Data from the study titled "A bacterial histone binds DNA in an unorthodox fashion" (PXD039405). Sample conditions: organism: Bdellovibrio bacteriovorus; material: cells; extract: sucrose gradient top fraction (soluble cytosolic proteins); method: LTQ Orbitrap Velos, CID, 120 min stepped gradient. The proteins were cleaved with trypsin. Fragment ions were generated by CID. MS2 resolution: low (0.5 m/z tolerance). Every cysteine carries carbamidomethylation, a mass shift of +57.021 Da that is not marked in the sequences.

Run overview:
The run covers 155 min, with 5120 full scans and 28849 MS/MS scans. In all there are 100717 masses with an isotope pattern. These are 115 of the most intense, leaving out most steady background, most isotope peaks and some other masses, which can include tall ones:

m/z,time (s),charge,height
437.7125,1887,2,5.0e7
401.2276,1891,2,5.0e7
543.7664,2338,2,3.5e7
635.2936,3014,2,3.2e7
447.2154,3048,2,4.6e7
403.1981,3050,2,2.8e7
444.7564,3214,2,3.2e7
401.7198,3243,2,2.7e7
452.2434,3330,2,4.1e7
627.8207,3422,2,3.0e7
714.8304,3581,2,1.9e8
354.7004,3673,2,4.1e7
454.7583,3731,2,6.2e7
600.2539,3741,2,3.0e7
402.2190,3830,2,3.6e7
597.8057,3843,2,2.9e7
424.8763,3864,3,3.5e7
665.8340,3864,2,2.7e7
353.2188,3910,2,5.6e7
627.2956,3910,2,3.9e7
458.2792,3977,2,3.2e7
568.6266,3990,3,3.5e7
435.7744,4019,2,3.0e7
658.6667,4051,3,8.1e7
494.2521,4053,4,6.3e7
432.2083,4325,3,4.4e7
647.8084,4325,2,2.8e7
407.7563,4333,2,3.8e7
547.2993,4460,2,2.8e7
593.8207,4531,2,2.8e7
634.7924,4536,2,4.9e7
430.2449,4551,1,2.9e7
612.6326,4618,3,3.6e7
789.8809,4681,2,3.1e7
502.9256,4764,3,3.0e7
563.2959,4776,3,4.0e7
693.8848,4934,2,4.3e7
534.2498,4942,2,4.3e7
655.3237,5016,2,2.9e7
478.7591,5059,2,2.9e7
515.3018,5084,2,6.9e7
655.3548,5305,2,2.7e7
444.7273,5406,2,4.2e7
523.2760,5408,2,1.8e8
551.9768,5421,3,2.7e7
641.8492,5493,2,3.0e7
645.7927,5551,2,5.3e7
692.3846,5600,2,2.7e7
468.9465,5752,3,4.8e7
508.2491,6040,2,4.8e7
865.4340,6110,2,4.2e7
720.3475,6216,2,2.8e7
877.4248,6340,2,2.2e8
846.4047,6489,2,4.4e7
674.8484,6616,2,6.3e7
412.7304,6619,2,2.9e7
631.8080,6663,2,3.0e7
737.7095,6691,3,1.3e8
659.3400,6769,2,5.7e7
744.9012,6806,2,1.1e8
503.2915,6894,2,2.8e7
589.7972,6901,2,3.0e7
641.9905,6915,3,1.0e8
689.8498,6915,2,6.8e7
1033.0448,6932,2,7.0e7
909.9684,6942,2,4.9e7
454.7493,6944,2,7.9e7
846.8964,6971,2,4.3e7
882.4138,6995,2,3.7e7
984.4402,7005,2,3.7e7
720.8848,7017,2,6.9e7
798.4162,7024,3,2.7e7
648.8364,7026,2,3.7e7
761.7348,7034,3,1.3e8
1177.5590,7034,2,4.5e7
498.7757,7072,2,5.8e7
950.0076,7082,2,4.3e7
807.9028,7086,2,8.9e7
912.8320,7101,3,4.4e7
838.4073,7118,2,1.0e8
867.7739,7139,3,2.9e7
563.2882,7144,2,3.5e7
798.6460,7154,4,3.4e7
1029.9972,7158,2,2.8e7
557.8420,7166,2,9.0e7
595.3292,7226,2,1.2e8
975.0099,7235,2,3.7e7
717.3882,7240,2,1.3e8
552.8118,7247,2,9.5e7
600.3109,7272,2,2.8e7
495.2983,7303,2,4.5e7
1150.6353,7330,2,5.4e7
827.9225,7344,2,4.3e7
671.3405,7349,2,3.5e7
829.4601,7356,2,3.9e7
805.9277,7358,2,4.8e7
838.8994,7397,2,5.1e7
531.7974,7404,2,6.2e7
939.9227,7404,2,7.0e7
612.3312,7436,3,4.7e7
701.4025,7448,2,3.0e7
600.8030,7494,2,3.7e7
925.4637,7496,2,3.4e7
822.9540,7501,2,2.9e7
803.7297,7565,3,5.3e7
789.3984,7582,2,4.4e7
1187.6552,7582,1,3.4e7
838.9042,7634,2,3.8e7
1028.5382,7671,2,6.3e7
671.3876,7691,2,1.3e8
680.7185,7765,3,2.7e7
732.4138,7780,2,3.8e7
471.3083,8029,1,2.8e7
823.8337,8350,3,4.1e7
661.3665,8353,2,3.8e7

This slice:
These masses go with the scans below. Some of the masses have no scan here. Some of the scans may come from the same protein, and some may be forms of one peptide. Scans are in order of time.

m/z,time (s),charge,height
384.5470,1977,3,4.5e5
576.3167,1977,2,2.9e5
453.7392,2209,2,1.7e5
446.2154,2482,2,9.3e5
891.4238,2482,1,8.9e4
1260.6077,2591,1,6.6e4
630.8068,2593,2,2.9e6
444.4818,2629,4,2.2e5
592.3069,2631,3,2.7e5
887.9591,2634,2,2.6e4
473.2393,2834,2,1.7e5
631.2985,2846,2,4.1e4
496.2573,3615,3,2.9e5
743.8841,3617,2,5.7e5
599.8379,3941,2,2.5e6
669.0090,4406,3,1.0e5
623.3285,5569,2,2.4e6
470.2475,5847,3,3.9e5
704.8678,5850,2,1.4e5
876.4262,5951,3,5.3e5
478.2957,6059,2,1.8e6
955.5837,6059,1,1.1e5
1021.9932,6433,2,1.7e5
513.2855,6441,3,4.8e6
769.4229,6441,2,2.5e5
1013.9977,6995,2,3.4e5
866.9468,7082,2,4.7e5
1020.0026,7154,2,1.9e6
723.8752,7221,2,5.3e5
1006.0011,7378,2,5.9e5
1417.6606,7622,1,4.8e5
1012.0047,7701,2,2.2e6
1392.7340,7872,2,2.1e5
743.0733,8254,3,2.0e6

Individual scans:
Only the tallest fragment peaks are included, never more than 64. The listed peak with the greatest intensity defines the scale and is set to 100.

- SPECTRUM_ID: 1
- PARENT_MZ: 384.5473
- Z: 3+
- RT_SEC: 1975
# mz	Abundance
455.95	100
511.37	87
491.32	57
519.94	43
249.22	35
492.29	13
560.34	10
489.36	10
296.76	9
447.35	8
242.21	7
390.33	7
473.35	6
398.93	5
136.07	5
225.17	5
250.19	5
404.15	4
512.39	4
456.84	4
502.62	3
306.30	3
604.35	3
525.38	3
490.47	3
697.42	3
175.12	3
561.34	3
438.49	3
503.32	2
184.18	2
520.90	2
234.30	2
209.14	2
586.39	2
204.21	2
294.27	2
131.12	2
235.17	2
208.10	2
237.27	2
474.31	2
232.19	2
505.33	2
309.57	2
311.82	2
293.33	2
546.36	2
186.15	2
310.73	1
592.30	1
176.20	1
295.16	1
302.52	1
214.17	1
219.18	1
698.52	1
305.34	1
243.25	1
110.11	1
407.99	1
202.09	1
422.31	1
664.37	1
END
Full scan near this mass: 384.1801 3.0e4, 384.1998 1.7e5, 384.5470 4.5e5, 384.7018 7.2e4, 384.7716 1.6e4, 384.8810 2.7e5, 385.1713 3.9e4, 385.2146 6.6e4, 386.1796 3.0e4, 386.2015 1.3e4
Peak annotations: 175.12 -> y1 +R | 489.36 -> y4 +VTN | 560.34 -> y5 +A | 697.42 -> y6 +H | 398.93 -> y7++ +V | 455.95 -> y8++ +N | 519.94 -> y9++ +Q | 242.21 -> b2 +LQ | 296.76 -> b5++ +NVH | 225.17 -> b2-NH3 | 490.47 -> y4 13C | 561.34 -> y5 13C | 698.52 -> y6 13C
First choice: LQNVHAVTNR (confidence 99%)
Protein: DNA-directed RNA polymerase subunit beta' (rpoC, Q6MJ10)

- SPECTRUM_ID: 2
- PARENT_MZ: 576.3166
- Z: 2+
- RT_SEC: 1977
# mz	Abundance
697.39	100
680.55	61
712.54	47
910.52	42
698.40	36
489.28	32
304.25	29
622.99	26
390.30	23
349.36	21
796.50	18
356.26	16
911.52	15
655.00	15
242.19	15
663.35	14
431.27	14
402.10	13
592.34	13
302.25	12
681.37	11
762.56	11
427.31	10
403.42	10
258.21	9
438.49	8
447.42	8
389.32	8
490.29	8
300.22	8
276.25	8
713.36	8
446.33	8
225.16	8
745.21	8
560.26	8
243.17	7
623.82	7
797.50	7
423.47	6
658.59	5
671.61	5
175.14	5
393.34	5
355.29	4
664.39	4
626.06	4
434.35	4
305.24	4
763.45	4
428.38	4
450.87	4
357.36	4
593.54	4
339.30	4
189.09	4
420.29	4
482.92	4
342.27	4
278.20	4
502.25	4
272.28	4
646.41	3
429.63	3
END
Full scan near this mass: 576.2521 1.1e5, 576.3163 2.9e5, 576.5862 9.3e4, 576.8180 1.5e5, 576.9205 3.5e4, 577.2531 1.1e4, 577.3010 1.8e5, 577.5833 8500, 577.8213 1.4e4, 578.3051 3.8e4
The same neutral mass as scan 1, at another charge and at about the same time. The peaks in common include that scan's b2, y1, y4, y5 and y6.
Peak annotations: 175.14 -> y1 +R | 390.30 -> y3 +TN | 489.28 -> y4 +V | 560.26 -> y5 +A | 697.39 -> y6 +H | 349.36 -> y6++ | 796.50 -> y7 +V | 910.52 -> y8 +N | 242.19 -> b2 +LQ | 356.26 -> b3 +N | 592.34 -> b5 +VH | 663.35 -> b6 +A | 762.56 -> b7 +V | 225.16 -> b2-NH3 | 339.30 -> b3-NH3 | 646.41 -> b6-NH3 | 427.31 -> a4 | 357.36 -> b3 13C | 490.29 -> y4 13C | 593.54 -> b5 13C | 664.39 -> b6 13C | 698.40 -> y6 13C | 763.45 -> b7 13C | 797.50 -> y7 13C | 911.52 -> y8 13C
First choice: LQNVHAVTNR (confidence 99%)
Protein: DNA-directed RNA polymerase subunit beta' (rpoC, Q6MJ10)

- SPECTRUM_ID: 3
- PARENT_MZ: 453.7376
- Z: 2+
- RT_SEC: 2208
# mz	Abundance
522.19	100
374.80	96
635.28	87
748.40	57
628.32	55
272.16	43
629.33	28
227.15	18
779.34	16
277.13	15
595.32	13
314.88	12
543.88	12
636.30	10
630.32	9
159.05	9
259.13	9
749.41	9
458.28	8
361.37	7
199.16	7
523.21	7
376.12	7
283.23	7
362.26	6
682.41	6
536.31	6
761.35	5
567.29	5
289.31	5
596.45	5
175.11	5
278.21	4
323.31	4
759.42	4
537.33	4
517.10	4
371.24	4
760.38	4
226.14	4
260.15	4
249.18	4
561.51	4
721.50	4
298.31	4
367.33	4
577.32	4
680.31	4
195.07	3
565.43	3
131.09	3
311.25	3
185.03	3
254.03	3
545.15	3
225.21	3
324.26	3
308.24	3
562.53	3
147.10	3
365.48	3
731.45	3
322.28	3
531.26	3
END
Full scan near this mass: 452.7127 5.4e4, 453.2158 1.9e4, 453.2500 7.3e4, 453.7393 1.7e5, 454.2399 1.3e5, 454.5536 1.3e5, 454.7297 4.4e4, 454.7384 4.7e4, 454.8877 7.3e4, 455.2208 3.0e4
Peak annotations: 147.10 -> y1 +K | 522.19 -> y4 +CQS | 635.28 -> y5 +I | 748.40 -> y6 +L | 374.80 -> y6++ | 159.05 -> b2 +SA | 272.16 -> b3 +L | 760.38 -> b7 | 131.09 -> a2 | 523.21 -> y4 13C | 636.30 -> y5 13C | 749.41 -> y6 13C
First choice: SALICQSK (confidence 75%)
Protein: DNA-directed RNA polymerase subunit beta' (rpoC, Q6MJ10), if the peptide is right

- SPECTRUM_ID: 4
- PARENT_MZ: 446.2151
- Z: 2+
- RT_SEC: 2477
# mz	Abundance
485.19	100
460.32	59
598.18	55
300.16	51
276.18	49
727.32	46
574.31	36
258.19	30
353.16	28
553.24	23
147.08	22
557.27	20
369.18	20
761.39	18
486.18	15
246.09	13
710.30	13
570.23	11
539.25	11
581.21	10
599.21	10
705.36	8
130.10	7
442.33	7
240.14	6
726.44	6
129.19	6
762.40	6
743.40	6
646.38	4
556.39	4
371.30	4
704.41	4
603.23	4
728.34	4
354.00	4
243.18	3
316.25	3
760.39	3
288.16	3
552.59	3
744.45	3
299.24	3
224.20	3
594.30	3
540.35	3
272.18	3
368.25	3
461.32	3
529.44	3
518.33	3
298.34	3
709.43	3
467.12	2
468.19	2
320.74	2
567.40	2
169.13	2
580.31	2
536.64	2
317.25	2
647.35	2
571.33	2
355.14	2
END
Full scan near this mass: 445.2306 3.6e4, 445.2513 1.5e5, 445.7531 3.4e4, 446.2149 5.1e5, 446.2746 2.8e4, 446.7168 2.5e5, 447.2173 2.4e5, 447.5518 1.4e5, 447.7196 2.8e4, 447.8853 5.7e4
Peak annotations: 147.08 -> y1 +K | 276.18 -> y2 +E | 460.32 -> y4 +AI | 574.31 -> y5 +N | 705.36 -> y6 +M | 353.16 -> y6++ | 129.19 -> y1-H2O | 130.10 -> y1-NH3 | 258.19 -> y2-H2O | 371.30 -> y3-H2O | 442.33 -> y4-H2O | 556.39 -> y5-H2O | 557.27 -> y5-NH3 | 169.13 -> b2-H2O | 300.16 -> b3-H2O | 485.19 -> b5-H2O | 598.18 -> b6-H2O | 727.32 -> b7-H2O | 461.32 -> y4 13C
First choice: EGMNAIEK (confidence 99%)
Protein: DNA-directed RNA polymerase subunit beta' (rpoC, Q6MJ10)

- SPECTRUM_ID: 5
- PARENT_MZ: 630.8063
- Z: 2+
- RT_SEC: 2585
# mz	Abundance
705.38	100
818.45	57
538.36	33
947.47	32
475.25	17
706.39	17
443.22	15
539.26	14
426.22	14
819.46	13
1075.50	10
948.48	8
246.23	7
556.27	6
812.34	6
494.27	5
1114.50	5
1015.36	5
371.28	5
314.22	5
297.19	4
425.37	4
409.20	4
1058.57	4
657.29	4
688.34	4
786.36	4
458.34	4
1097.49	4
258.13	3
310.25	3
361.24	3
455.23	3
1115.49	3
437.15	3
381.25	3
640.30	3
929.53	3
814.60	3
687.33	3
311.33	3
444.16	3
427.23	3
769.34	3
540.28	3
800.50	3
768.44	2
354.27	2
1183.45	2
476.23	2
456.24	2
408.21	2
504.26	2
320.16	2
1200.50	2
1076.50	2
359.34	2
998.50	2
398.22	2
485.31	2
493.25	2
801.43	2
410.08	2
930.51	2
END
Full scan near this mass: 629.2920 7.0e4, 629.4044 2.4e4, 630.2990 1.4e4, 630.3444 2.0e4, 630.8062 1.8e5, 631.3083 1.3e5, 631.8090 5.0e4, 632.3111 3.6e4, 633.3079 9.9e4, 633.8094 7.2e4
Peak annotations: 246.23 -> y2 +VK | 361.24 -> y3 +D | 475.25 -> y4 +N | 705.38 -> y6 +TE | 818.45 -> y7 +I | 947.47 -> y8 +E | 1075.50 -> y9 +Q | 538.36 -> y9++ | 314.22 -> b3 +ANQ | 443.22 -> b4 +E | 556.27 -> b5 +I | 657.29 -> b6 +T | 786.36 -> b7 +E | 1015.36 -> b9 +ND | 1114.50 -> b10 +V | 687.33 -> y6-H2O | 688.34 -> y6-NH3 | 800.50 -> y7-H2O | 929.53 -> y8-H2O | 1058.57 -> y9-NH3 | 297.19 -> b3-NH3 | 426.22 -> b4-NH3 | 640.30 -> b6-NH3 | 768.44 -> b7-H2O | 769.34 -> b7-NH3 | 998.50 -> b9-NH3 | 1097.49 -> b10-NH3 | 427.23 -> b4-NH3 13C | 444.16 -> b4 13C | 476.23 -> y4 13C | 706.39 -> y6 13C | 819.46 -> y7 13C | 948.48 -> y8 13C | 1076.50 -> y9 13C | 1115.49 -> b10 13C
First choice: ANQEITENDVK (confidence 99%)
Protein: DNA-directed RNA polymerase subunit beta' (rpoC, Q6MJ10)

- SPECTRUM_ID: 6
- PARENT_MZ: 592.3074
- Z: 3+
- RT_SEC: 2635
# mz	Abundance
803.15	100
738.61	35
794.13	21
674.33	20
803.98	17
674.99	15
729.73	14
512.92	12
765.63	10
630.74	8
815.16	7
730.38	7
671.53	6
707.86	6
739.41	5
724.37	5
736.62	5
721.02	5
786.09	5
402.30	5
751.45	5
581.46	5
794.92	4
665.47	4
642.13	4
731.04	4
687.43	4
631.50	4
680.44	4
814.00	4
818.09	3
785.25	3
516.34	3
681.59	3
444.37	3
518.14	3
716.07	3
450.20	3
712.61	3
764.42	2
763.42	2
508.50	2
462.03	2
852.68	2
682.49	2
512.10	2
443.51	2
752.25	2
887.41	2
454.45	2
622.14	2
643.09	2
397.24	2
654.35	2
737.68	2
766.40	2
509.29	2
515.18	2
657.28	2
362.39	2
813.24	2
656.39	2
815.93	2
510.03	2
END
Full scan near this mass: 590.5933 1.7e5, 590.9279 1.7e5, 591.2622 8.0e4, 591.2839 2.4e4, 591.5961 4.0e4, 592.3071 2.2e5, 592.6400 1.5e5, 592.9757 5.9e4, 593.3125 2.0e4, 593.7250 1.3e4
Peak annotations: 402.30 -> y4 | 680.44 -> y6 +YD | 512.92 -> y9++ +TSR | 630.74 -> y11++ +VH | 674.33 -> y12++ +S | 738.61 -> y13++ +Q | 803.15 -> y14++ +E | 751.45 -> b7 | 765.63 -> b14++ | 794.13 -> y14-H2O++ | 729.73 -> y13-H2O++ or y13-NH3++ | 752.25 -> b7 13C
First choice: AVEQSVHTSRYDGVVK (confidence 99%)
Protein: DNA-directed RNA polymerase subunit beta' (rpoC, Q6MJ10)

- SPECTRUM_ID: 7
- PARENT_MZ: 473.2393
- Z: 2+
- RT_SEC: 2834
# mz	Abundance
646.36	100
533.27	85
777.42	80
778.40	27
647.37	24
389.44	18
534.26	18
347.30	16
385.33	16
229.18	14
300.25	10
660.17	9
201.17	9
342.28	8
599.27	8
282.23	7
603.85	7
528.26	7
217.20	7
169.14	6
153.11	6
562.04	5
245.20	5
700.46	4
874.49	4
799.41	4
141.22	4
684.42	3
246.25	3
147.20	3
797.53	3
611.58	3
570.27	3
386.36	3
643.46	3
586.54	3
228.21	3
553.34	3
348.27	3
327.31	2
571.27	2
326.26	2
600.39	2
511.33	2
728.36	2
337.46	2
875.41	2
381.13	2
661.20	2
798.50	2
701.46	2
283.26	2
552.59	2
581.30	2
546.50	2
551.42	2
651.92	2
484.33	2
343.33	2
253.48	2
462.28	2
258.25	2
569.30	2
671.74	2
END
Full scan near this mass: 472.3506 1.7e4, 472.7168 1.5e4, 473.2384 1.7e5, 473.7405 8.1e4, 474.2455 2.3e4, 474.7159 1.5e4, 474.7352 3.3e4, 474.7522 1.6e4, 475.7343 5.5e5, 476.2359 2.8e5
Peak annotations: 147.20 -> y1 +K | 347.30 -> y3 +AE | 533.27 -> y5 +AD | 646.36 -> y6 +I | 777.42 -> y7 +M | 389.44 -> y7++ | 874.49 -> y8 +P | 169.14 -> b2 +AP | 300.25 -> b3 +M | 484.33 -> b5 +IA | 599.27 -> b6 +D | 799.41 -> b8 +AE | 282.23 -> b3-H2O | 141.22 -> a2 | 385.33 -> a4 | 534.26 -> y5 13C | 600.39 -> b6 13C | 647.37 -> y6 13C | 778.40 -> y7 13C | 875.41 -> y8 13C
First choice: APMIADAEK (confidence 99%)
Protein: DNA-directed RNA polymerase subunit beta' (rpoC, Q6MJ10)

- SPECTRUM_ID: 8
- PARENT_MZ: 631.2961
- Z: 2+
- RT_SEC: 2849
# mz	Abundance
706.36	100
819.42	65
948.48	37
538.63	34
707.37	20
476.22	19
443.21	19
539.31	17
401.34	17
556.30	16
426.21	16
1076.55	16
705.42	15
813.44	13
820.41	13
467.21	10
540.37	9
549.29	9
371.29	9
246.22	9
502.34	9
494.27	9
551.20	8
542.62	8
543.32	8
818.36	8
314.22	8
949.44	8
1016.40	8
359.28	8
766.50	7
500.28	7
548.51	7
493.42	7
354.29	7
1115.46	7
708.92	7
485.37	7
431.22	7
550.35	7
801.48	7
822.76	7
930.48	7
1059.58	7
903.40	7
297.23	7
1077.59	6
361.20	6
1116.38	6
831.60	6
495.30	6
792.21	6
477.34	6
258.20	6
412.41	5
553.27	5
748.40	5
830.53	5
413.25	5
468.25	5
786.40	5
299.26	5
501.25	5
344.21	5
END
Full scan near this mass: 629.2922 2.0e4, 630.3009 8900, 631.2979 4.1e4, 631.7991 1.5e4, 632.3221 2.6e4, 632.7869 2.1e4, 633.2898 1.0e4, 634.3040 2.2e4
Relative to scan 5, this peptide measures about 0.98 Da heavier. Shared peaks include scan 5's b3, b4, b5, b7, y2, y3 and y9++.
Peak annotations: 246.22 -> y2 +VK | 361.20 -> y3 +D | 476.22 -> y4 +N[Deamidated] | 706.36 -> y6 +TE | 819.42 -> y7 +I | 948.48 -> y8 +E | 1076.55 -> y9 +Q | 538.63 -> y9++ | 314.22 -> b3 +ANQ | 443.21 -> b4 +E | 556.30 -> b5 +I | 786.40 -> b7 +TE | 1016.40 -> b9 +N[Deamidated]D | 1115.46 -> b10 +V | 344.21 -> y3-NH3 | 801.48 -> y7-H2O | 401.34 -> y7-H2O++ | 930.48 -> y8-H2O | 1059.58 -> y9-NH3 | 297.23 -> b3-NH3 | 426.21 -> b4-NH3 | 539.31 -> b5-NH3 | 477.34 -> y4 13C | 707.37 -> y6 13C | 820.41 -> y7 13C | 949.44 -> y8 13C | 1077.59 -> y9 13C | 1116.38 -> b10 13C
First choice: ANQEITEN[Deamidated]DVK (confidence 99%)
Protein: DNA-directed RNA polymerase subunit beta' (rpoC, Q6MJ10)

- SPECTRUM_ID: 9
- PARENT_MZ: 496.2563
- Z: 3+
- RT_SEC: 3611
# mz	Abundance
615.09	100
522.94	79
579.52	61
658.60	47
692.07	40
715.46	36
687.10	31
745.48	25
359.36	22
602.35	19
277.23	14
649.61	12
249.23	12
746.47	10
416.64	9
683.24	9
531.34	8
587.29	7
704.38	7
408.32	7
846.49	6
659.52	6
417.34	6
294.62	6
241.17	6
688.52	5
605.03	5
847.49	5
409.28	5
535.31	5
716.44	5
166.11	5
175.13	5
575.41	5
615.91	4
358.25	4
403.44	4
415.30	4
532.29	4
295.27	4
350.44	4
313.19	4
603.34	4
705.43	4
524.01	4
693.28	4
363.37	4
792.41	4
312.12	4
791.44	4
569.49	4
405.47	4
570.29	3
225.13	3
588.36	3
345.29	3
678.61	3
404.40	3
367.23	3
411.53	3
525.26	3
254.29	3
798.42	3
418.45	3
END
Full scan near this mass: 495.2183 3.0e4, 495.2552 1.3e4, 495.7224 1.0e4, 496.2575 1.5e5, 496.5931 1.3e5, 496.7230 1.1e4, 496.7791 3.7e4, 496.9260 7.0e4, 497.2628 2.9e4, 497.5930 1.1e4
Peak annotations: 175.13 -> y1 +R | 359.36 -> y6++ | 416.64 -> y7++ +D | 522.94 -> y9++ +VI | 579.52 -> y10++ +L | 615.09 -> y11++ +A | 658.60 -> y12++ +S | 687.10 -> y13++ +G | 649.61 -> y12-H2O++
First choice: NGSALVIDEAGRER (confidence 99%)
Protein: DNA-directed RNA polymerase subunit beta' (rpoC, Q6MJ10)

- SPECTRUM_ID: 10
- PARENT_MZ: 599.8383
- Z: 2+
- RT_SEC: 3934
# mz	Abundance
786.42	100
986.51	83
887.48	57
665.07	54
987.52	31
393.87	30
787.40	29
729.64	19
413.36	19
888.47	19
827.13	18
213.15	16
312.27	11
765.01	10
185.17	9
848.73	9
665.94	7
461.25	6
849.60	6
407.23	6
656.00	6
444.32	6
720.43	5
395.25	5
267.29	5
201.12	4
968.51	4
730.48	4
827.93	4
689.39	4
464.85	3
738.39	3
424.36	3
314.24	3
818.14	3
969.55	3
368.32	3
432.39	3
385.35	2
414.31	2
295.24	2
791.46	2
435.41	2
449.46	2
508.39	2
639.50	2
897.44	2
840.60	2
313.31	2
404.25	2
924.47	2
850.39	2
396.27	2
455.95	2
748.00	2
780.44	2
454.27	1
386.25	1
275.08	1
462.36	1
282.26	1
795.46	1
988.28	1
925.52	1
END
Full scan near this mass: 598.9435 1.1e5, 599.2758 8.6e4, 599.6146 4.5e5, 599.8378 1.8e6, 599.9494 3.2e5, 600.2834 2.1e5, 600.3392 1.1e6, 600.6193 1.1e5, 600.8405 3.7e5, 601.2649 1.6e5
Peak annotations: 404.25 -> y3 +EQK | 461.25 -> y4 +G | 689.39 -> y6 +EV | 786.42 -> y7 +P | 393.87 -> y7++ | 887.48 -> y8 +T | 986.51 -> y9 +V | 213.15 -> b2 +VI | 312.27 -> b3 +V | 413.36 -> b4 +T | 639.50 -> b6 +PE | 738.39 -> b7 +V | 795.46 -> b8 +G | 968.51 -> y9-H2O | 295.24 -> b3-NH3 | 395.25 -> b4-H2O | 720.43 -> b7-H2O | 185.17 -> a2 | 385.35 -> a4 | 396.27 -> b4-H2O 13C | 414.31 -> b4 13C | 462.36 -> y4 13C | 787.40 -> y7 13C | 888.47 -> y8 13C | 987.52 -> y9 13C
First choice: VIVTPEVGEQK (confidence 99%)
Protein: DNA-directed RNA polymerase subunit beta' (rpoC, Q6MJ10)

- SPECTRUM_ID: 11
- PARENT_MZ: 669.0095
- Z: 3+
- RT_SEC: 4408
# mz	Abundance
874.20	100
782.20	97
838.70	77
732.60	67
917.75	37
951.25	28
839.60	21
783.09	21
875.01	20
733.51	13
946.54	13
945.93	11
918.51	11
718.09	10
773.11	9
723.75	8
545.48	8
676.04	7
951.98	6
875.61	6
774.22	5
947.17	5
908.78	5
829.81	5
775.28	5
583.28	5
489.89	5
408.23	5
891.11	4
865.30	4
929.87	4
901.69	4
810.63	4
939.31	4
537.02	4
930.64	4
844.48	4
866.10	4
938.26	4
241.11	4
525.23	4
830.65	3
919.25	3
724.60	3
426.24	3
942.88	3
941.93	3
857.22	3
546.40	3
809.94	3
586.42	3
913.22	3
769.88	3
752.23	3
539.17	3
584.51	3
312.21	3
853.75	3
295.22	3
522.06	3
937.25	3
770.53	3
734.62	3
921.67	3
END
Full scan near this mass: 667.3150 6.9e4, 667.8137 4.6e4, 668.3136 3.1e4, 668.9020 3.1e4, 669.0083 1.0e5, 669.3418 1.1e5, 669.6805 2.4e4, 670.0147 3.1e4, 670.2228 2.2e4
Compared with scan 9, this peptide measures about 518.26 Da heavier. Shifted by that mass, divided by the ion's charge: scan 9's y9++ to 782.20 (y13++ here), y10++ to 838.70 (y14++ here), y11++ to 874.20 (y15++ here), y12++ to 917.75 (y16++ here), y13++ to 945.93 (y17++ here).
Peak annotations: 408.23 -> y3 +NFK | 732.60 -> y12++ | 782.20 -> y13++ +V | 838.70 -> y14++ +L | 874.20 -> y15++ +A | 917.75 -> y16++ +S | 945.93 -> y17++ +G | 770.53 -> b8 | 773.11 -> y13-H2O++ | 241.11 -> b3-H2O
First choice: NGSALVIDEAGRERENFK (confidence 99%)
Protein: DNA-directed RNA polymerase subunit beta' (rpoC, Q6MJ10)

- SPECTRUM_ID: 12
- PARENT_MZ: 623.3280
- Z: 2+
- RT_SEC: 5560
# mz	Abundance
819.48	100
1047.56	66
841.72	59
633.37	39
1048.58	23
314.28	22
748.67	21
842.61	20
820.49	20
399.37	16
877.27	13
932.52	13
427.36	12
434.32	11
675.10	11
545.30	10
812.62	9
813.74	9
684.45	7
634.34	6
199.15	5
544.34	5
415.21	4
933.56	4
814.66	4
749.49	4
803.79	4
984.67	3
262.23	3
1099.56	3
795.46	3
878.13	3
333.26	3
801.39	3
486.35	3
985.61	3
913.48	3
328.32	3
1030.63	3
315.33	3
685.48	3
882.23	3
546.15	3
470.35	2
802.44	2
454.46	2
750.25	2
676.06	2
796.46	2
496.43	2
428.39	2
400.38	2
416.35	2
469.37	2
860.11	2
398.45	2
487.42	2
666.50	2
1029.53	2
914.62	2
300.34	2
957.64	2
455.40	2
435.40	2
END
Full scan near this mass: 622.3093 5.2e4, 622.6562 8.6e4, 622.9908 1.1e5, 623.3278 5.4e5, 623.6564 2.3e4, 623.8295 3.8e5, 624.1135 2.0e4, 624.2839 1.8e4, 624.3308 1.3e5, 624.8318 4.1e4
Peak annotations: 262.23 -> y2 +DK | 333.26 -> y3 +A | 434.32 -> y4 +T | 633.37 -> y6 +AQ | 819.48 -> y7 +W | 932.52 -> y8 +I | 1047.56 -> y9 +D | 199.15 -> b2 +VV | 314.28 -> b3 +D | 427.36 -> b4 +I | 684.45 -> b6 +WA | 812.62 -> b7 +Q | 913.48 -> b8 +T | 984.67 -> b9 +A | 1099.56 -> b10 +D | 544.34 -> y5-H2O | 545.30 -> y5-NH3 | 801.39 -> y7-H2O | 1029.53 -> y9-H2O | 1030.63 -> y9-NH3 | 666.50 -> b6-H2O | 795.46 -> b7-NH3 | 399.37 -> a4 | 428.39 -> b4 13C | 435.40 -> y4 13C | 546.15 -> y5-NH3 13C | 634.34 -> y6 13C | 685.48 -> b6 13C | 820.49 -> y7 13C | 933.56 -> y8 13C | 1048.58 -> y9 13C
First choice: VVDIWAQTADK (confidence 99%)
Protein: DNA-directed RNA polymerase subunit beta' (rpoC, Q6MJ10)

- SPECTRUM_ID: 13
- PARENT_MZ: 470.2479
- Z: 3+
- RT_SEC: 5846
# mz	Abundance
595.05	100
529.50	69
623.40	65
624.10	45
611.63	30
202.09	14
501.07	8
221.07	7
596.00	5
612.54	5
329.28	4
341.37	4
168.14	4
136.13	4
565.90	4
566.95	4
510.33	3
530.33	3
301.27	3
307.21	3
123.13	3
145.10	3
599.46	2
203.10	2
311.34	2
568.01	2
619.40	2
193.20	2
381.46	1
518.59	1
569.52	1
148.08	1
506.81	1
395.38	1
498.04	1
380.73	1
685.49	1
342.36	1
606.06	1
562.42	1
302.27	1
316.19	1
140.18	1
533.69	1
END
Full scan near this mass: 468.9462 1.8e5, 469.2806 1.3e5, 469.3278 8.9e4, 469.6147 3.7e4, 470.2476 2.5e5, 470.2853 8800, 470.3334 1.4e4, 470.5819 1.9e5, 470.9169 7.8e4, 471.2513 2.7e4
Peak annotations: 501.07 -> y9++ | 529.50 -> y10++ +G | 595.05 -> y11++ +M | 623.40 -> y12++ +G | 221.07 -> b2 +YG
First choice: YGMGGEAVRDLLK (confidence 95%)
Protein: DNA-directed RNA polymerase subunit beta' (rpoC, Q6MJ10)

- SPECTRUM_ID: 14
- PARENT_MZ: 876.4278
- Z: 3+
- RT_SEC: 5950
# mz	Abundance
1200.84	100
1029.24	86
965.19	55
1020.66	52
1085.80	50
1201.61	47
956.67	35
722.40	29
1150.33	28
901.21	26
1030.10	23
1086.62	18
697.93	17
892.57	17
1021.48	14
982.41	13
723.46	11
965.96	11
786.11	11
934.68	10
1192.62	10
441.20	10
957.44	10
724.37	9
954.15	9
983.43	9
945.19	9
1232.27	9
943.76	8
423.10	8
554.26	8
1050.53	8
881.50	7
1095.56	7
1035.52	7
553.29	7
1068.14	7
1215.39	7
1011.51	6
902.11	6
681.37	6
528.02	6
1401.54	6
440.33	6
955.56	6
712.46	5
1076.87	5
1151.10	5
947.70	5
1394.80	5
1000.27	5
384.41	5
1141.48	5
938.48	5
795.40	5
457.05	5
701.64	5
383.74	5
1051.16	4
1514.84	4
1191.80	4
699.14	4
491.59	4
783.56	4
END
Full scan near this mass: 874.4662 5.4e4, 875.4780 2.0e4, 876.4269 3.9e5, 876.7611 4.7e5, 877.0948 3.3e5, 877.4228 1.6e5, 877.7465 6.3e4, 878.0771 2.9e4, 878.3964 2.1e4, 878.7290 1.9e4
Peak annotations: 383.74 -> y6++ | 881.50 -> y7 +D | 982.41 -> y8 +T | 1095.56 -> y9 +I | 1394.80 -> y12 +EGL | 697.93 -> y12++ | 901.21 -> y15++ +QYD | 965.19 -> y16++ +Q | 1029.24 -> y17++ +Q | 1085.80 -> y18++ +I | 1150.33 -> y19++ +E | 1200.84 -> y20++ +T | 955.56 -> b8 | 440.33 -> b4-H2O | 553.29 -> b5-H2O | 554.26 -> b5-NH3 | 681.37 -> b6-H2O | 938.48 -> b8-NH3 | 1401.54 -> b12-H2O | 1232.27 -> b21-H2O++ | 441.20 -> b4-NH3 or y7++ | 983.43 -> y8 13C
First choice: QVTEIQQQYDEGLITDGERYNK (confidence 99%)
Protein: DNA-directed RNA polymerase subunit beta' (rpoC, Q6MJ10)

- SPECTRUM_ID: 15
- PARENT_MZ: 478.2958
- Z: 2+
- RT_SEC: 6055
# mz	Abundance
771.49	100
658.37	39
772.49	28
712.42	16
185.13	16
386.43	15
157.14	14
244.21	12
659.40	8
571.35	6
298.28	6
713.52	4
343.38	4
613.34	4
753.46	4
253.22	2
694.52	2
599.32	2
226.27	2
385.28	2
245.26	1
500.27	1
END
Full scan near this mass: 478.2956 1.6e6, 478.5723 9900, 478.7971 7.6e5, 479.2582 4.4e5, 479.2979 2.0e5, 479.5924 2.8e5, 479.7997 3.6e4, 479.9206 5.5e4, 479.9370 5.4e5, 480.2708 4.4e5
Peak annotations: 244.21 -> y2 +PK | 343.38 -> y3 +V | 571.35 -> y5 +DI | 658.37 -> y6 +S | 771.49 -> y7 +L | 386.43 -> y7++ | 185.13 -> b2 +AI | 298.28 -> b3 +L | 385.28 -> b4 +S | 500.27 -> b5 +D | 613.34 -> b6 +I | 712.42 -> b7 +V | 753.46 -> y7-H2O | 694.52 -> b7-H2O | 157.14 -> a2 | 659.40 -> y6 13C | 713.52 -> b7 13C | 772.49 -> y7 13C
First choice: AILSDIVPK (confidence 99%)
Protein: DNA-directed RNA polymerase subunit beta' (rpoC, Q6MJ10)

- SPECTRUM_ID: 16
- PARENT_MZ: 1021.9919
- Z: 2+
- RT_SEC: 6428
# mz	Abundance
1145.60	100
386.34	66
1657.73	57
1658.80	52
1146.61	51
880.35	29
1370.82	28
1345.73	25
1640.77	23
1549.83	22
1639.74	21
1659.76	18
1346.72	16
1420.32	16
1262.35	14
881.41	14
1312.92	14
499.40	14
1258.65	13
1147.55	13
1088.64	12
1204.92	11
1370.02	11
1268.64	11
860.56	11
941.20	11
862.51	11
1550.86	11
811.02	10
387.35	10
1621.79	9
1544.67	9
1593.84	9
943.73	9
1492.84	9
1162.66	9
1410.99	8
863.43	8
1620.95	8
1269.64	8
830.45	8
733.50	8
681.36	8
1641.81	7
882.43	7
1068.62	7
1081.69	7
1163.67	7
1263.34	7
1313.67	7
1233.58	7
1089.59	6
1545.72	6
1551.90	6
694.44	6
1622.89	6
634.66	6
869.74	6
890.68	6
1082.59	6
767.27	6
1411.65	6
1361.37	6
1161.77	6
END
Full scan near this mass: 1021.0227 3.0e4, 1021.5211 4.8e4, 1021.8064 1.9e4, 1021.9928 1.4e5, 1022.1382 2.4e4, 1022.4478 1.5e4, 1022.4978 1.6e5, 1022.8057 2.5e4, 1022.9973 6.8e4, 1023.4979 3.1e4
Peak annotations: 386.34 -> y4 | 499.40 -> y5 +I | 860.56 -> y8 +DM[Oxidation]V | 1088.64 -> y10 +ID | 1145.60 -> y11 +G | 1258.65 -> y12 +I | 1345.73 -> y13 +S | 1492.84 -> y14 +M[Oxidation] | 1549.83 -> y15 +G | 1620.95 -> y16 +A | 811.02 -> y16++ | 1068.62 -> b11 | 1544.67 -> b15 | 1657.73 -> b16 +I | 681.36 -> b7-NH3 | 767.27 -> b8-H2O | 880.35 -> b9-H2O | 1639.74 -> b16-H2O | 387.35 -> y4 13C | 881.41 -> b9-H2O 13C | 1089.59 -> y10 13C | 1146.61 -> y11 13C | 1346.72 -> y13 13C | 1545.72 -> b15 13C | 1550.86 -> y15 13C | 1621.79 -> y16 13C | 1658.80 -> b16 13C
First choice: YSTAAGM[Oxidation]SIGIDDM[Oxidation]VIPAAK (confidence 99%)
Protein: DNA-directed RNA polymerase subunit beta' (rpoC, Q6MJ10)

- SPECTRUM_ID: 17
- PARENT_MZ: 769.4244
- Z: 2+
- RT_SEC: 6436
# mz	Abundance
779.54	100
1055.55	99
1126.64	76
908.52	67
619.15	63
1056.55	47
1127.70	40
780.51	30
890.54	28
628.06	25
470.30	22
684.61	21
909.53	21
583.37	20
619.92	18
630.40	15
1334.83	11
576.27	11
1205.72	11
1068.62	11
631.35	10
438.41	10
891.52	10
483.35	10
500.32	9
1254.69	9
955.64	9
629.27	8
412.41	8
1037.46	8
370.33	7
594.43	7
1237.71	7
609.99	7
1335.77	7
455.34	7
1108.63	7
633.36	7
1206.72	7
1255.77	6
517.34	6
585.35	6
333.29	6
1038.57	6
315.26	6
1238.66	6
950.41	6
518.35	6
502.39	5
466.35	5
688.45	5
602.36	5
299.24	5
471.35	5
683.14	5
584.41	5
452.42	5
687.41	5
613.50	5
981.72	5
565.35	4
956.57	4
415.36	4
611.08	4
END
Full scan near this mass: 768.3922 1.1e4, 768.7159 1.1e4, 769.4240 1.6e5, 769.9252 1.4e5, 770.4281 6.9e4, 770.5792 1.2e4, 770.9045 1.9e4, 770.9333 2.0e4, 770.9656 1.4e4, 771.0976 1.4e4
Peak annotations: 333.29 -> y3 +EGK | 470.30 -> y4 +H | 583.37 -> y5 +L | 779.54 -> y7 +PV | 908.52 -> y8 +E | 1055.55 -> y9 +F | 1126.64 -> y10 +A | 1254.69 -> y11 +Q | 628.06 -> y11++ | 684.61 -> y12++ +I | 412.41 -> b4 | 483.35 -> b5 +A | 630.40 -> b6 +F | 955.64 -> b9 +EPV | 1068.62 -> b10 +L | 1205.72 -> b11 +H | 1334.83 -> b12 +E | 315.26 -> y3-H2O | 565.35 -> y5-H2O | 890.54 -> y8-H2O | 1108.63 -> y10-H2O | 1237.71 -> y11-NH3 | 466.35 -> b5-NH3 | 613.50 -> b6-NH3 | 455.34 -> a5 | 602.36 -> a6 | 471.35 -> y4 13C | 584.41 -> y5 13C | 780.51 -> y7 13C | 909.53 -> y8 13C | 956.57 -> b9 13C | 1056.55 -> y9 13C | 1127.70 -> y10 13C | 1206.72 -> b11 13C | 1238.66 -> y11-NH3 13C | 1255.77 -> y11 13C | 1335.77 -> b12 13C
First choice: LGIQAFEPVLHEGK (confidence 99%)
Protein: DNA-directed RNA polymerase subunit beta' (rpoC, Q6MJ10)

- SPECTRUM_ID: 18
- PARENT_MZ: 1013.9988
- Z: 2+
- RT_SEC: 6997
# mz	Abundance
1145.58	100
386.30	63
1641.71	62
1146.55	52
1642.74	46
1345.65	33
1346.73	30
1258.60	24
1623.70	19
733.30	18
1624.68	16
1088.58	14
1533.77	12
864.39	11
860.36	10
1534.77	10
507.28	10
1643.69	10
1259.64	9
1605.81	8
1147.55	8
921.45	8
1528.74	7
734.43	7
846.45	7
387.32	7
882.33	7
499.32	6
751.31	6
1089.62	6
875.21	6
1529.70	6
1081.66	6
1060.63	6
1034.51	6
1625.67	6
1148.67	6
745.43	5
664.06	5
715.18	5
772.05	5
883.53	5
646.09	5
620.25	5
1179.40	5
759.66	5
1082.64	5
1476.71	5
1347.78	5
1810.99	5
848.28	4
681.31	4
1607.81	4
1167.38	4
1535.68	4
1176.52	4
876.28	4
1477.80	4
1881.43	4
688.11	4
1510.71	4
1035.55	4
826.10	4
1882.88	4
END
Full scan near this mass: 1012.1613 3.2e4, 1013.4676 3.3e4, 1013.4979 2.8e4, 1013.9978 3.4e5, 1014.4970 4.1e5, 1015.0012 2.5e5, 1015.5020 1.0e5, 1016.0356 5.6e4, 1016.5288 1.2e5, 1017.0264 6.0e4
Compared with scan 16, this peptide measures about 15.99 Da lighter. Recurring here: that scan's y4, y5, y8, y10, y11, y12 and y13. Shifted by that mass: that scan's b15 to 1528.74, b16 to 1641.71, y14 to 1476.71, y15 to 1533.77.
Peak annotations: 386.30 -> y4 | 499.32 -> y5 +I | 745.43 -> y7 +M[Oxidation]V | 860.36 -> y8 +D | 1088.58 -> y10 +ID | 1145.58 -> y11 +G | 1258.60 -> y12 +I | 1345.65 -> y13 +S | 1476.71 -> y14 +M | 1533.77 -> y15 +G | 882.33 -> b9 | 1167.38 -> b12 +GID | 1528.74 -> b15 +DM[Oxidation]V | 1641.71 -> b16 +I | 751.31 -> b8-H2O | 864.39 -> b9-H2O | 921.45 -> b10-H2O | 1034.51 -> b11-H2O | 1510.71 -> b15-H2O | 1623.70 -> b16-H2O | 387.32 -> y4 13C | 1035.55 -> b11-H2O 13C | 1089.62 -> y10 13C | 1146.55 -> y11 13C | 1259.64 -> y12 13C | 1346.73 -> y13 13C | 1477.80 -> y14 13C | 1529.70 -> b15 13C | 1534.77 -> y15 13C | 1624.68 -> b16-H2O 13C | 1642.74 -> b16 13C
First choice: YSTAAGMSIGIDDM[Oxidation]VIPAAK (confidence 99%)
Protein: DNA-directed RNA polymerase subunit beta' (rpoC, Q6MJ10)

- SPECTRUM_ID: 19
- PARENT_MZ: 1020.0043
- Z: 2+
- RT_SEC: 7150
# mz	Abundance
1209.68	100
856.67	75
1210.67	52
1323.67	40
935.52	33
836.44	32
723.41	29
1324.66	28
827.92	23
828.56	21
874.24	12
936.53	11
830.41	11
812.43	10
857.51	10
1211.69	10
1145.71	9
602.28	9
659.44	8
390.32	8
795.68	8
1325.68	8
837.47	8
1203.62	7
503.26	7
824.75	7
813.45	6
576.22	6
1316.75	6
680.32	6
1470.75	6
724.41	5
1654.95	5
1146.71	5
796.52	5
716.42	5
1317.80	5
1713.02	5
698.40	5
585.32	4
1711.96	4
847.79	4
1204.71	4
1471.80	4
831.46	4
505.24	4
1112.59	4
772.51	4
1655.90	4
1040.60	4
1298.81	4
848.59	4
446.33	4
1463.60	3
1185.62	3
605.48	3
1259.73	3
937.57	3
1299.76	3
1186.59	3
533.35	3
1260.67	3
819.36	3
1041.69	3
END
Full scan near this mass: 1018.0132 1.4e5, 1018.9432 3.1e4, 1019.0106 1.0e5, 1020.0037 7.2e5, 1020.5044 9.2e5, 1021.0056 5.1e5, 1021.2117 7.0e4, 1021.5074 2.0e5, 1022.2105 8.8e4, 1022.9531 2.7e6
Peak annotations: 390.32 -> y4 | 505.24 -> y5 +D | 576.22 -> y6 +A | 723.41 -> y7 +M[Oxidation] | 836.44 -> y8 +I | 1112.59 -> y10 +IY | 1209.68 -> y11 +P | 605.48 -> y11++ | 1323.67 -> y12 +N | 1470.75 -> y13 +F | 1654.95 -> y15 +PS | 827.92 -> y15++ | 1711.96 -> y16 +G | 856.67 -> y16++ | 716.42 -> b7 | 830.41 -> b8 +N | 1040.60 -> b10 +PI | 1203.62 -> b11 +Y | 1316.75 -> b12 +I | 819.36 -> y8-NH3 | 698.40 -> b7-H2O | 812.43 -> b8-H2O | 1185.62 -> b11-H2O | 1298.81 -> b12-H2O | 724.41 -> y7 13C | 831.46 -> b8 13C | 837.47 -> y8 13C | 1041.69 -> b10 13C | 1204.71 -> b11 13C | 1210.67 -> y11 13C | 1317.80 -> b12 13C | 1324.66 -> y12 13C | 1471.80 -> y13 13C | 1655.90 -> y15 13C | 1713.02 -> y16 13C
First choice: EVVGPSFNPIYIM[Oxidation]ADSGAR (confidence 99%)
Protein: DNA-directed RNA polymerase subunit beta' (rpoC, Q6MJ10)

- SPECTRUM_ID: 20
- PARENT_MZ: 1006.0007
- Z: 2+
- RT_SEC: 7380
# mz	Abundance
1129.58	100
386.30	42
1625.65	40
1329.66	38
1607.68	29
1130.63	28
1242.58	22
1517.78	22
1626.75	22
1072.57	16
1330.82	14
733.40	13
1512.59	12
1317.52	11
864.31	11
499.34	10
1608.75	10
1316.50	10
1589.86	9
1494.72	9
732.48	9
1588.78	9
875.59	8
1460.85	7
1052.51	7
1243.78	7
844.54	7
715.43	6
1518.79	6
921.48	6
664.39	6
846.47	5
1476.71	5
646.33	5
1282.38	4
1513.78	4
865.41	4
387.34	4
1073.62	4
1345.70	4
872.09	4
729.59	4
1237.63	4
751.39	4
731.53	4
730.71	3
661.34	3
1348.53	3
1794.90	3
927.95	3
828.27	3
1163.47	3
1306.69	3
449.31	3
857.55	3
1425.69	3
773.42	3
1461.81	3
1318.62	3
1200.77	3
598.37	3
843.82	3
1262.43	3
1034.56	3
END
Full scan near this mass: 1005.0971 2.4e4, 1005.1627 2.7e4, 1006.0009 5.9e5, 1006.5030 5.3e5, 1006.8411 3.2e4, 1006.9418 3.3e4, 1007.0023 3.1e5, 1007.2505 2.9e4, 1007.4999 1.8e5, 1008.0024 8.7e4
Compared with scan 18, the neutral mass is about 16.00 Da lighter. Recurring here: scan 18's y4 and y5. Shifted by that mass: that scan's b15 to 1512.59, b16 to 1625.65, y7 to 729.59, y8 to 844.54, y10 to 1072.57.
Peak annotations: 386.30 -> y4 | 499.34 -> y5 +I | 598.37 -> y6 +V | 729.59 -> y7 +M | 844.54 -> y8 +D | 1072.57 -> y10 +ID | 1129.58 -> y11 +G | 1242.58 -> y12 +I | 1329.66 -> y13 +S | 1460.85 -> y14 +M | 1517.78 -> y15 +G | 1588.78 -> y16 +A | 1052.51 -> b11 | 1512.59 -> b15 | 1625.65 -> b16 +I | 664.39 -> b7-H2O | 751.39 -> b8-H2O | 864.31 -> b9-H2O | 921.48 -> b10-H2O | 1034.56 -> b11-H2O | 1494.72 -> b15-H2O | 1607.68 -> b16-H2O | 387.34 -> y4 13C | 1073.62 -> y10 13C | 1130.63 -> y11 13C | 1243.78 -> y12 13C | 1330.82 -> y13 13C | 1461.81 -> y14 13C | 1513.78 -> b15 13C | 1518.79 -> y15 13C | 1589.86 -> y16 13C | 1608.75 -> b16-H2O 13C | 1626.75 -> b16 13C
First choice: YSTAAGMSIGIDDMVIPAAK (confidence 99%)
Protein: DNA-directed RNA polymerase subunit beta' (rpoC, Q6MJ10)

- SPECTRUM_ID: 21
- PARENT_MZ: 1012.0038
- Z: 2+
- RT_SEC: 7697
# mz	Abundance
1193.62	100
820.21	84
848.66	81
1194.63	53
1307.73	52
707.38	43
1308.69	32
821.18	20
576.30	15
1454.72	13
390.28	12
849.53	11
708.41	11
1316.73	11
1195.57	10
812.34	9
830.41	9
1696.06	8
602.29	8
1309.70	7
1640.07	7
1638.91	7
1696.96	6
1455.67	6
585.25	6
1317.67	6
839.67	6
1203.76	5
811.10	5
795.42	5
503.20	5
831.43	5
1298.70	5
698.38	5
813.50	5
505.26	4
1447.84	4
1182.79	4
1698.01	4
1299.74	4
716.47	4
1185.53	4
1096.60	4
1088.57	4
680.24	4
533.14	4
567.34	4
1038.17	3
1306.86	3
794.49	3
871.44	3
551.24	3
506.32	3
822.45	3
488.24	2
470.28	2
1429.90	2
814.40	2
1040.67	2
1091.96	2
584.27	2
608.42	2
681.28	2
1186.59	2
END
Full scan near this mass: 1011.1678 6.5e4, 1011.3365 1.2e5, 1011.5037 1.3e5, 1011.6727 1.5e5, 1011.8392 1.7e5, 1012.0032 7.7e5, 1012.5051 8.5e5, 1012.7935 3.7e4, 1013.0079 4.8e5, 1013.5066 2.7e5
Relative to scan 19, this peptide measures about 16.00 Da lighter. Shared peaks include scan 19's b7, b8, b10, b11, b12, y4, y5 and y6. Moved by the same mass: scan 19's y7 to 707.38, y10 to 1096.60, y11 to 1193.62, y12 to 1307.73, y13 to 1454.72.
Peak annotations: 390.28 -> y4 | 505.26 -> y5 +D | 576.30 -> y6 +A | 707.38 -> y7 +M | 1096.60 -> y10 +IYI | 1193.62 -> y11 +P | 1307.73 -> y12 +N | 1454.72 -> y13 +F | 1638.91 -> y15 +PS | 820.21 -> y15++ | 848.66 -> y16++ +G | 716.47 -> b7 | 830.41 -> b8 +N | 1040.67 -> b10 +PI | 1203.76 -> b11 +Y | 1316.73 -> b12 +I | 1447.84 -> b13 +M | 488.24 -> y5-NH3 | 551.24 -> b6-H2O | 698.38 -> b7-H2O | 812.34 -> b8-H2O | 1298.70 -> b12-H2O | 1429.90 -> b13-H2O | 708.41 -> y7 13C | 831.43 -> b8 13C | 1194.63 -> y11 13C | 1308.69 -> y12 13C | 1317.67 -> b12 13C | 1455.67 -> y13 13C | 1640.07 -> y15 13C
First choice: EVVGPSFNPIYIMADSGAR (confidence 99%)
Protein: DNA-directed RNA polymerase subunit beta' (rpoC, Q6MJ10)

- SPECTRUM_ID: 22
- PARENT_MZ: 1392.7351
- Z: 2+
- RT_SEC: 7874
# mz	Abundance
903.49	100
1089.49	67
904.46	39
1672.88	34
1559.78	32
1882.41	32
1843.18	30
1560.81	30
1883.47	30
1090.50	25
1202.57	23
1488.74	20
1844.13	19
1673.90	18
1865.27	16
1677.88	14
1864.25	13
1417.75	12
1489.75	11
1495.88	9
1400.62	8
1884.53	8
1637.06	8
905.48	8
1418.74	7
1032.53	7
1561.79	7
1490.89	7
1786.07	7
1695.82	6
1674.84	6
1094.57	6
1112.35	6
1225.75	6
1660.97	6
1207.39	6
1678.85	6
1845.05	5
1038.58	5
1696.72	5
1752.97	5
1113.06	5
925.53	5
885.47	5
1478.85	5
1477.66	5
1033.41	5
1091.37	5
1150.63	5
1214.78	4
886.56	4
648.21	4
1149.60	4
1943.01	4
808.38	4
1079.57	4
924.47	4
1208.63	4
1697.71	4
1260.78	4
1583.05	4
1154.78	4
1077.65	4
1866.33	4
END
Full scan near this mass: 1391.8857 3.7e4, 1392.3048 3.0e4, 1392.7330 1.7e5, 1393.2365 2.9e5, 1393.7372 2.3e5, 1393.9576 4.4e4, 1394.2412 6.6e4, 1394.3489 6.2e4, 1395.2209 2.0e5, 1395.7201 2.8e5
Peak annotations: 903.49 -> y8 | 1032.53 -> y9 +E | 1089.49 -> y10 +G | 1202.57 -> y11 +I | 1417.75 -> y13 +QS | 1488.74 -> y14 +A | 1559.78 -> y15 +A | 1672.88 -> y16 +I | 1786.07 -> y17 +I | 1843.18 -> y18 +G | 1225.75 -> b13 | 1495.88 -> b16 +AAQ | 1695.82 -> b18 +SI | 1752.97 -> b19 +G | 885.47 -> y8-H2O | 1400.62 -> y13-NH3 | 924.47 -> b10-H2O | 925.53 -> b10-NH3 | 1094.57 -> b12-H2O | 1478.85 -> b16-NH3 | 1677.88 -> b18-H2O | 904.46 -> y8 13C | 1033.41 -> y9 13C | 1090.50 -> y10 13C | 1418.74 -> y13 13C | 1489.75 -> y14 13C | 1560.81 -> y15 13C | 1673.90 -> y16 13C | 1696.72 -> b18 13C | 1844.13 -> y18 13C
First choice: GATVNLGETVGIIAAQSIGEPGTQLTMR (confidence 90%)
Protein: DNA-directed RNA polymerase subunit beta' (rpoC, Q6MJ10)

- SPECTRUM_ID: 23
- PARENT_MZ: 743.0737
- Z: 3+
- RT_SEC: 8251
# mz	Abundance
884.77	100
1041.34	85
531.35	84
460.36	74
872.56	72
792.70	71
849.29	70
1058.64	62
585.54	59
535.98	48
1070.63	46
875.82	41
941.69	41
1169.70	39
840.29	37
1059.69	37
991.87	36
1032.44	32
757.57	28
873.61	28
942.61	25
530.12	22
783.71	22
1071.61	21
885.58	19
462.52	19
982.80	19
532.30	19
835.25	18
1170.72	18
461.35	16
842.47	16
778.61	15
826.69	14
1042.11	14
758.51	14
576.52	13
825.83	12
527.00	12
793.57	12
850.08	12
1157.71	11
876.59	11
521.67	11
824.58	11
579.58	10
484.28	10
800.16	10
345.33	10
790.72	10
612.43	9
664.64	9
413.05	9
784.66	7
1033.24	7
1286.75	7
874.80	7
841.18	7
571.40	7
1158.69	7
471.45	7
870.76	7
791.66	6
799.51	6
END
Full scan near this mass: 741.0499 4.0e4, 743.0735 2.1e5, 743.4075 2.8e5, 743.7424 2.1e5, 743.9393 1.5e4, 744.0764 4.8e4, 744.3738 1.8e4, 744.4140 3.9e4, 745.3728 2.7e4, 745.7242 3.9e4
Peak annotations: 345.33 -> y3 +VVK | 460.36 -> y4 +D | 531.35 -> y5 +A | 757.57 -> y7 +IL | 872.56 -> y8 +D | 1058.64 -> y9 +W | 530.12 -> y9++ | 1157.71 -> y10 +V | 579.58 -> y10++ | 1286.75 -> y11 +E | 484.28 -> b4 | 612.43 -> b5 +Q | 842.47 -> b7 +ET | 941.69 -> b8 +V | 471.45 -> b8++ | 1070.63 -> b9 +E | 535.98 -> b9++ | 1169.70 -> b10 +V | 585.54 -> b10++ | 792.70 -> b13++ +WDI | 849.29 -> b14++ +L | 884.77 -> b15++ +A | 991.87 -> b17++ +DV | 1041.34 -> b18++ +V | 799.51 -> y14-H2O++ | 824.58 -> b7-H2O | 527.00 -> b9-H2O++ | 576.52 -> b10-H2O++ | 783.71 -> b13-H2O++ | 982.80 -> b17-H2O++ | 461.35 -> y4 13C | 532.30 -> y5 13C | 758.51 -> y7 13C | 873.61 -> y8 13C | 942.61 -> b8 13C | 1059.69 -> y9 13C | 1071.61 -> b9 13C | 1158.69 -> y10 13C | 1170.72 -> b10 13C
First choice: RLVDQETVEVWDILADVVK (confidence 99%)
Protein: DNA-directed RNA polymerase subunit beta' (rpoC, Q6MJ10)

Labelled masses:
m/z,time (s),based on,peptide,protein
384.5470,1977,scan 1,LQNVHAVTNR,rpoC
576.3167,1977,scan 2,LQNVHAVTNR,rpoC
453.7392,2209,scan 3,SALICQSK (uncertain),"rpoC, if the peptide is right"
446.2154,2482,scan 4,EGMNAIEK,rpoC
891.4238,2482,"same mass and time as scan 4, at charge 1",EGMNAIEK,rpoC
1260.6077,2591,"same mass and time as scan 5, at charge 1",ANQEITENDVK,rpoC
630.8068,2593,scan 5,ANQEITENDVK,rpoC
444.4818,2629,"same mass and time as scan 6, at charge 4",AVEQSVHTSRYDGVVK,rpoC
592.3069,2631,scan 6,AVEQSVHTSRYDGVVK,rpoC
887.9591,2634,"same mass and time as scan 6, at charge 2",AVEQSVHTSRYDGVVK,rpoC
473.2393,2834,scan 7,APMIADAEK,rpoC
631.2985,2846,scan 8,ANQEITEN[Deamidated]DVK,rpoC
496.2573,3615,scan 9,NGSALVIDEAGRER,rpoC
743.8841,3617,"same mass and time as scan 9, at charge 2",NGSALVIDEAGRER,rpoC
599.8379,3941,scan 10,VIVTPEVGEQK,rpoC
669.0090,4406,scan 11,NGSALVIDEAGRERENFK,rpoC
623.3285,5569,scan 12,VVDIWAQTADK,rpoC
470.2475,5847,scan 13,YGMGGEAVRDLLK,rpoC
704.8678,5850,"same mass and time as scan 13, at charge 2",YGMGGEAVRDLLK,rpoC
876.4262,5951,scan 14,QVTEIQQQYDEGLITDGERYNK,rpoC
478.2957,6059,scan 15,AILSDIVPK,rpoC
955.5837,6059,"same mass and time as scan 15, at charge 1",AILSDIVPK,rpoC
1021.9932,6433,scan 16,YSTAAGM[Oxidation]SIGIDDM[Oxidation]VIPAAK,rpoC
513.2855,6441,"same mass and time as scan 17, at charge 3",LGIQAFEPVLHEGK,rpoC
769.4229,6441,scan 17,LGIQAFEPVLHEGK,rpoC
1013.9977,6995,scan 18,YSTAAGMSIGIDDM[Oxidation]VIPAAK,rpoC
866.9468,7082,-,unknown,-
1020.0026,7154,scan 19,EVVGPSFNPIYIM[Oxidation]ADSGAR,rpoC
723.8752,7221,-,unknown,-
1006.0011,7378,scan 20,YSTAAGMSIGIDDMVIPAAK,rpoC
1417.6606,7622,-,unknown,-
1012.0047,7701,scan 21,EVVGPSFNPIYIMADSGAR,rpoC
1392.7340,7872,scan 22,GATVNLGETVGIIAAQSIGEPGTQLTMR,rpoC
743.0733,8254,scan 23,RLVDQETVEVWDILADVVK,rpoC

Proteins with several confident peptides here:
- Scans 1, 2, 4, 5, 6, 7, 8, 9, 10, 11, 12, 13, 14, 15, 16, 17, 18, 19, 20, 21, 22 and 23: 17 peptides of DNA-directed RNA polymerase subunit beta' (rpoC, Q6MJ10). These scans cover residues 178-190, 399-417, 432-445, 564-572, 618-679, 683-690, 699-717, 846-856, 892-919, 930-955, 965-982 and 1156-1166 of its 1375 residues. Scan 3 may belong here too.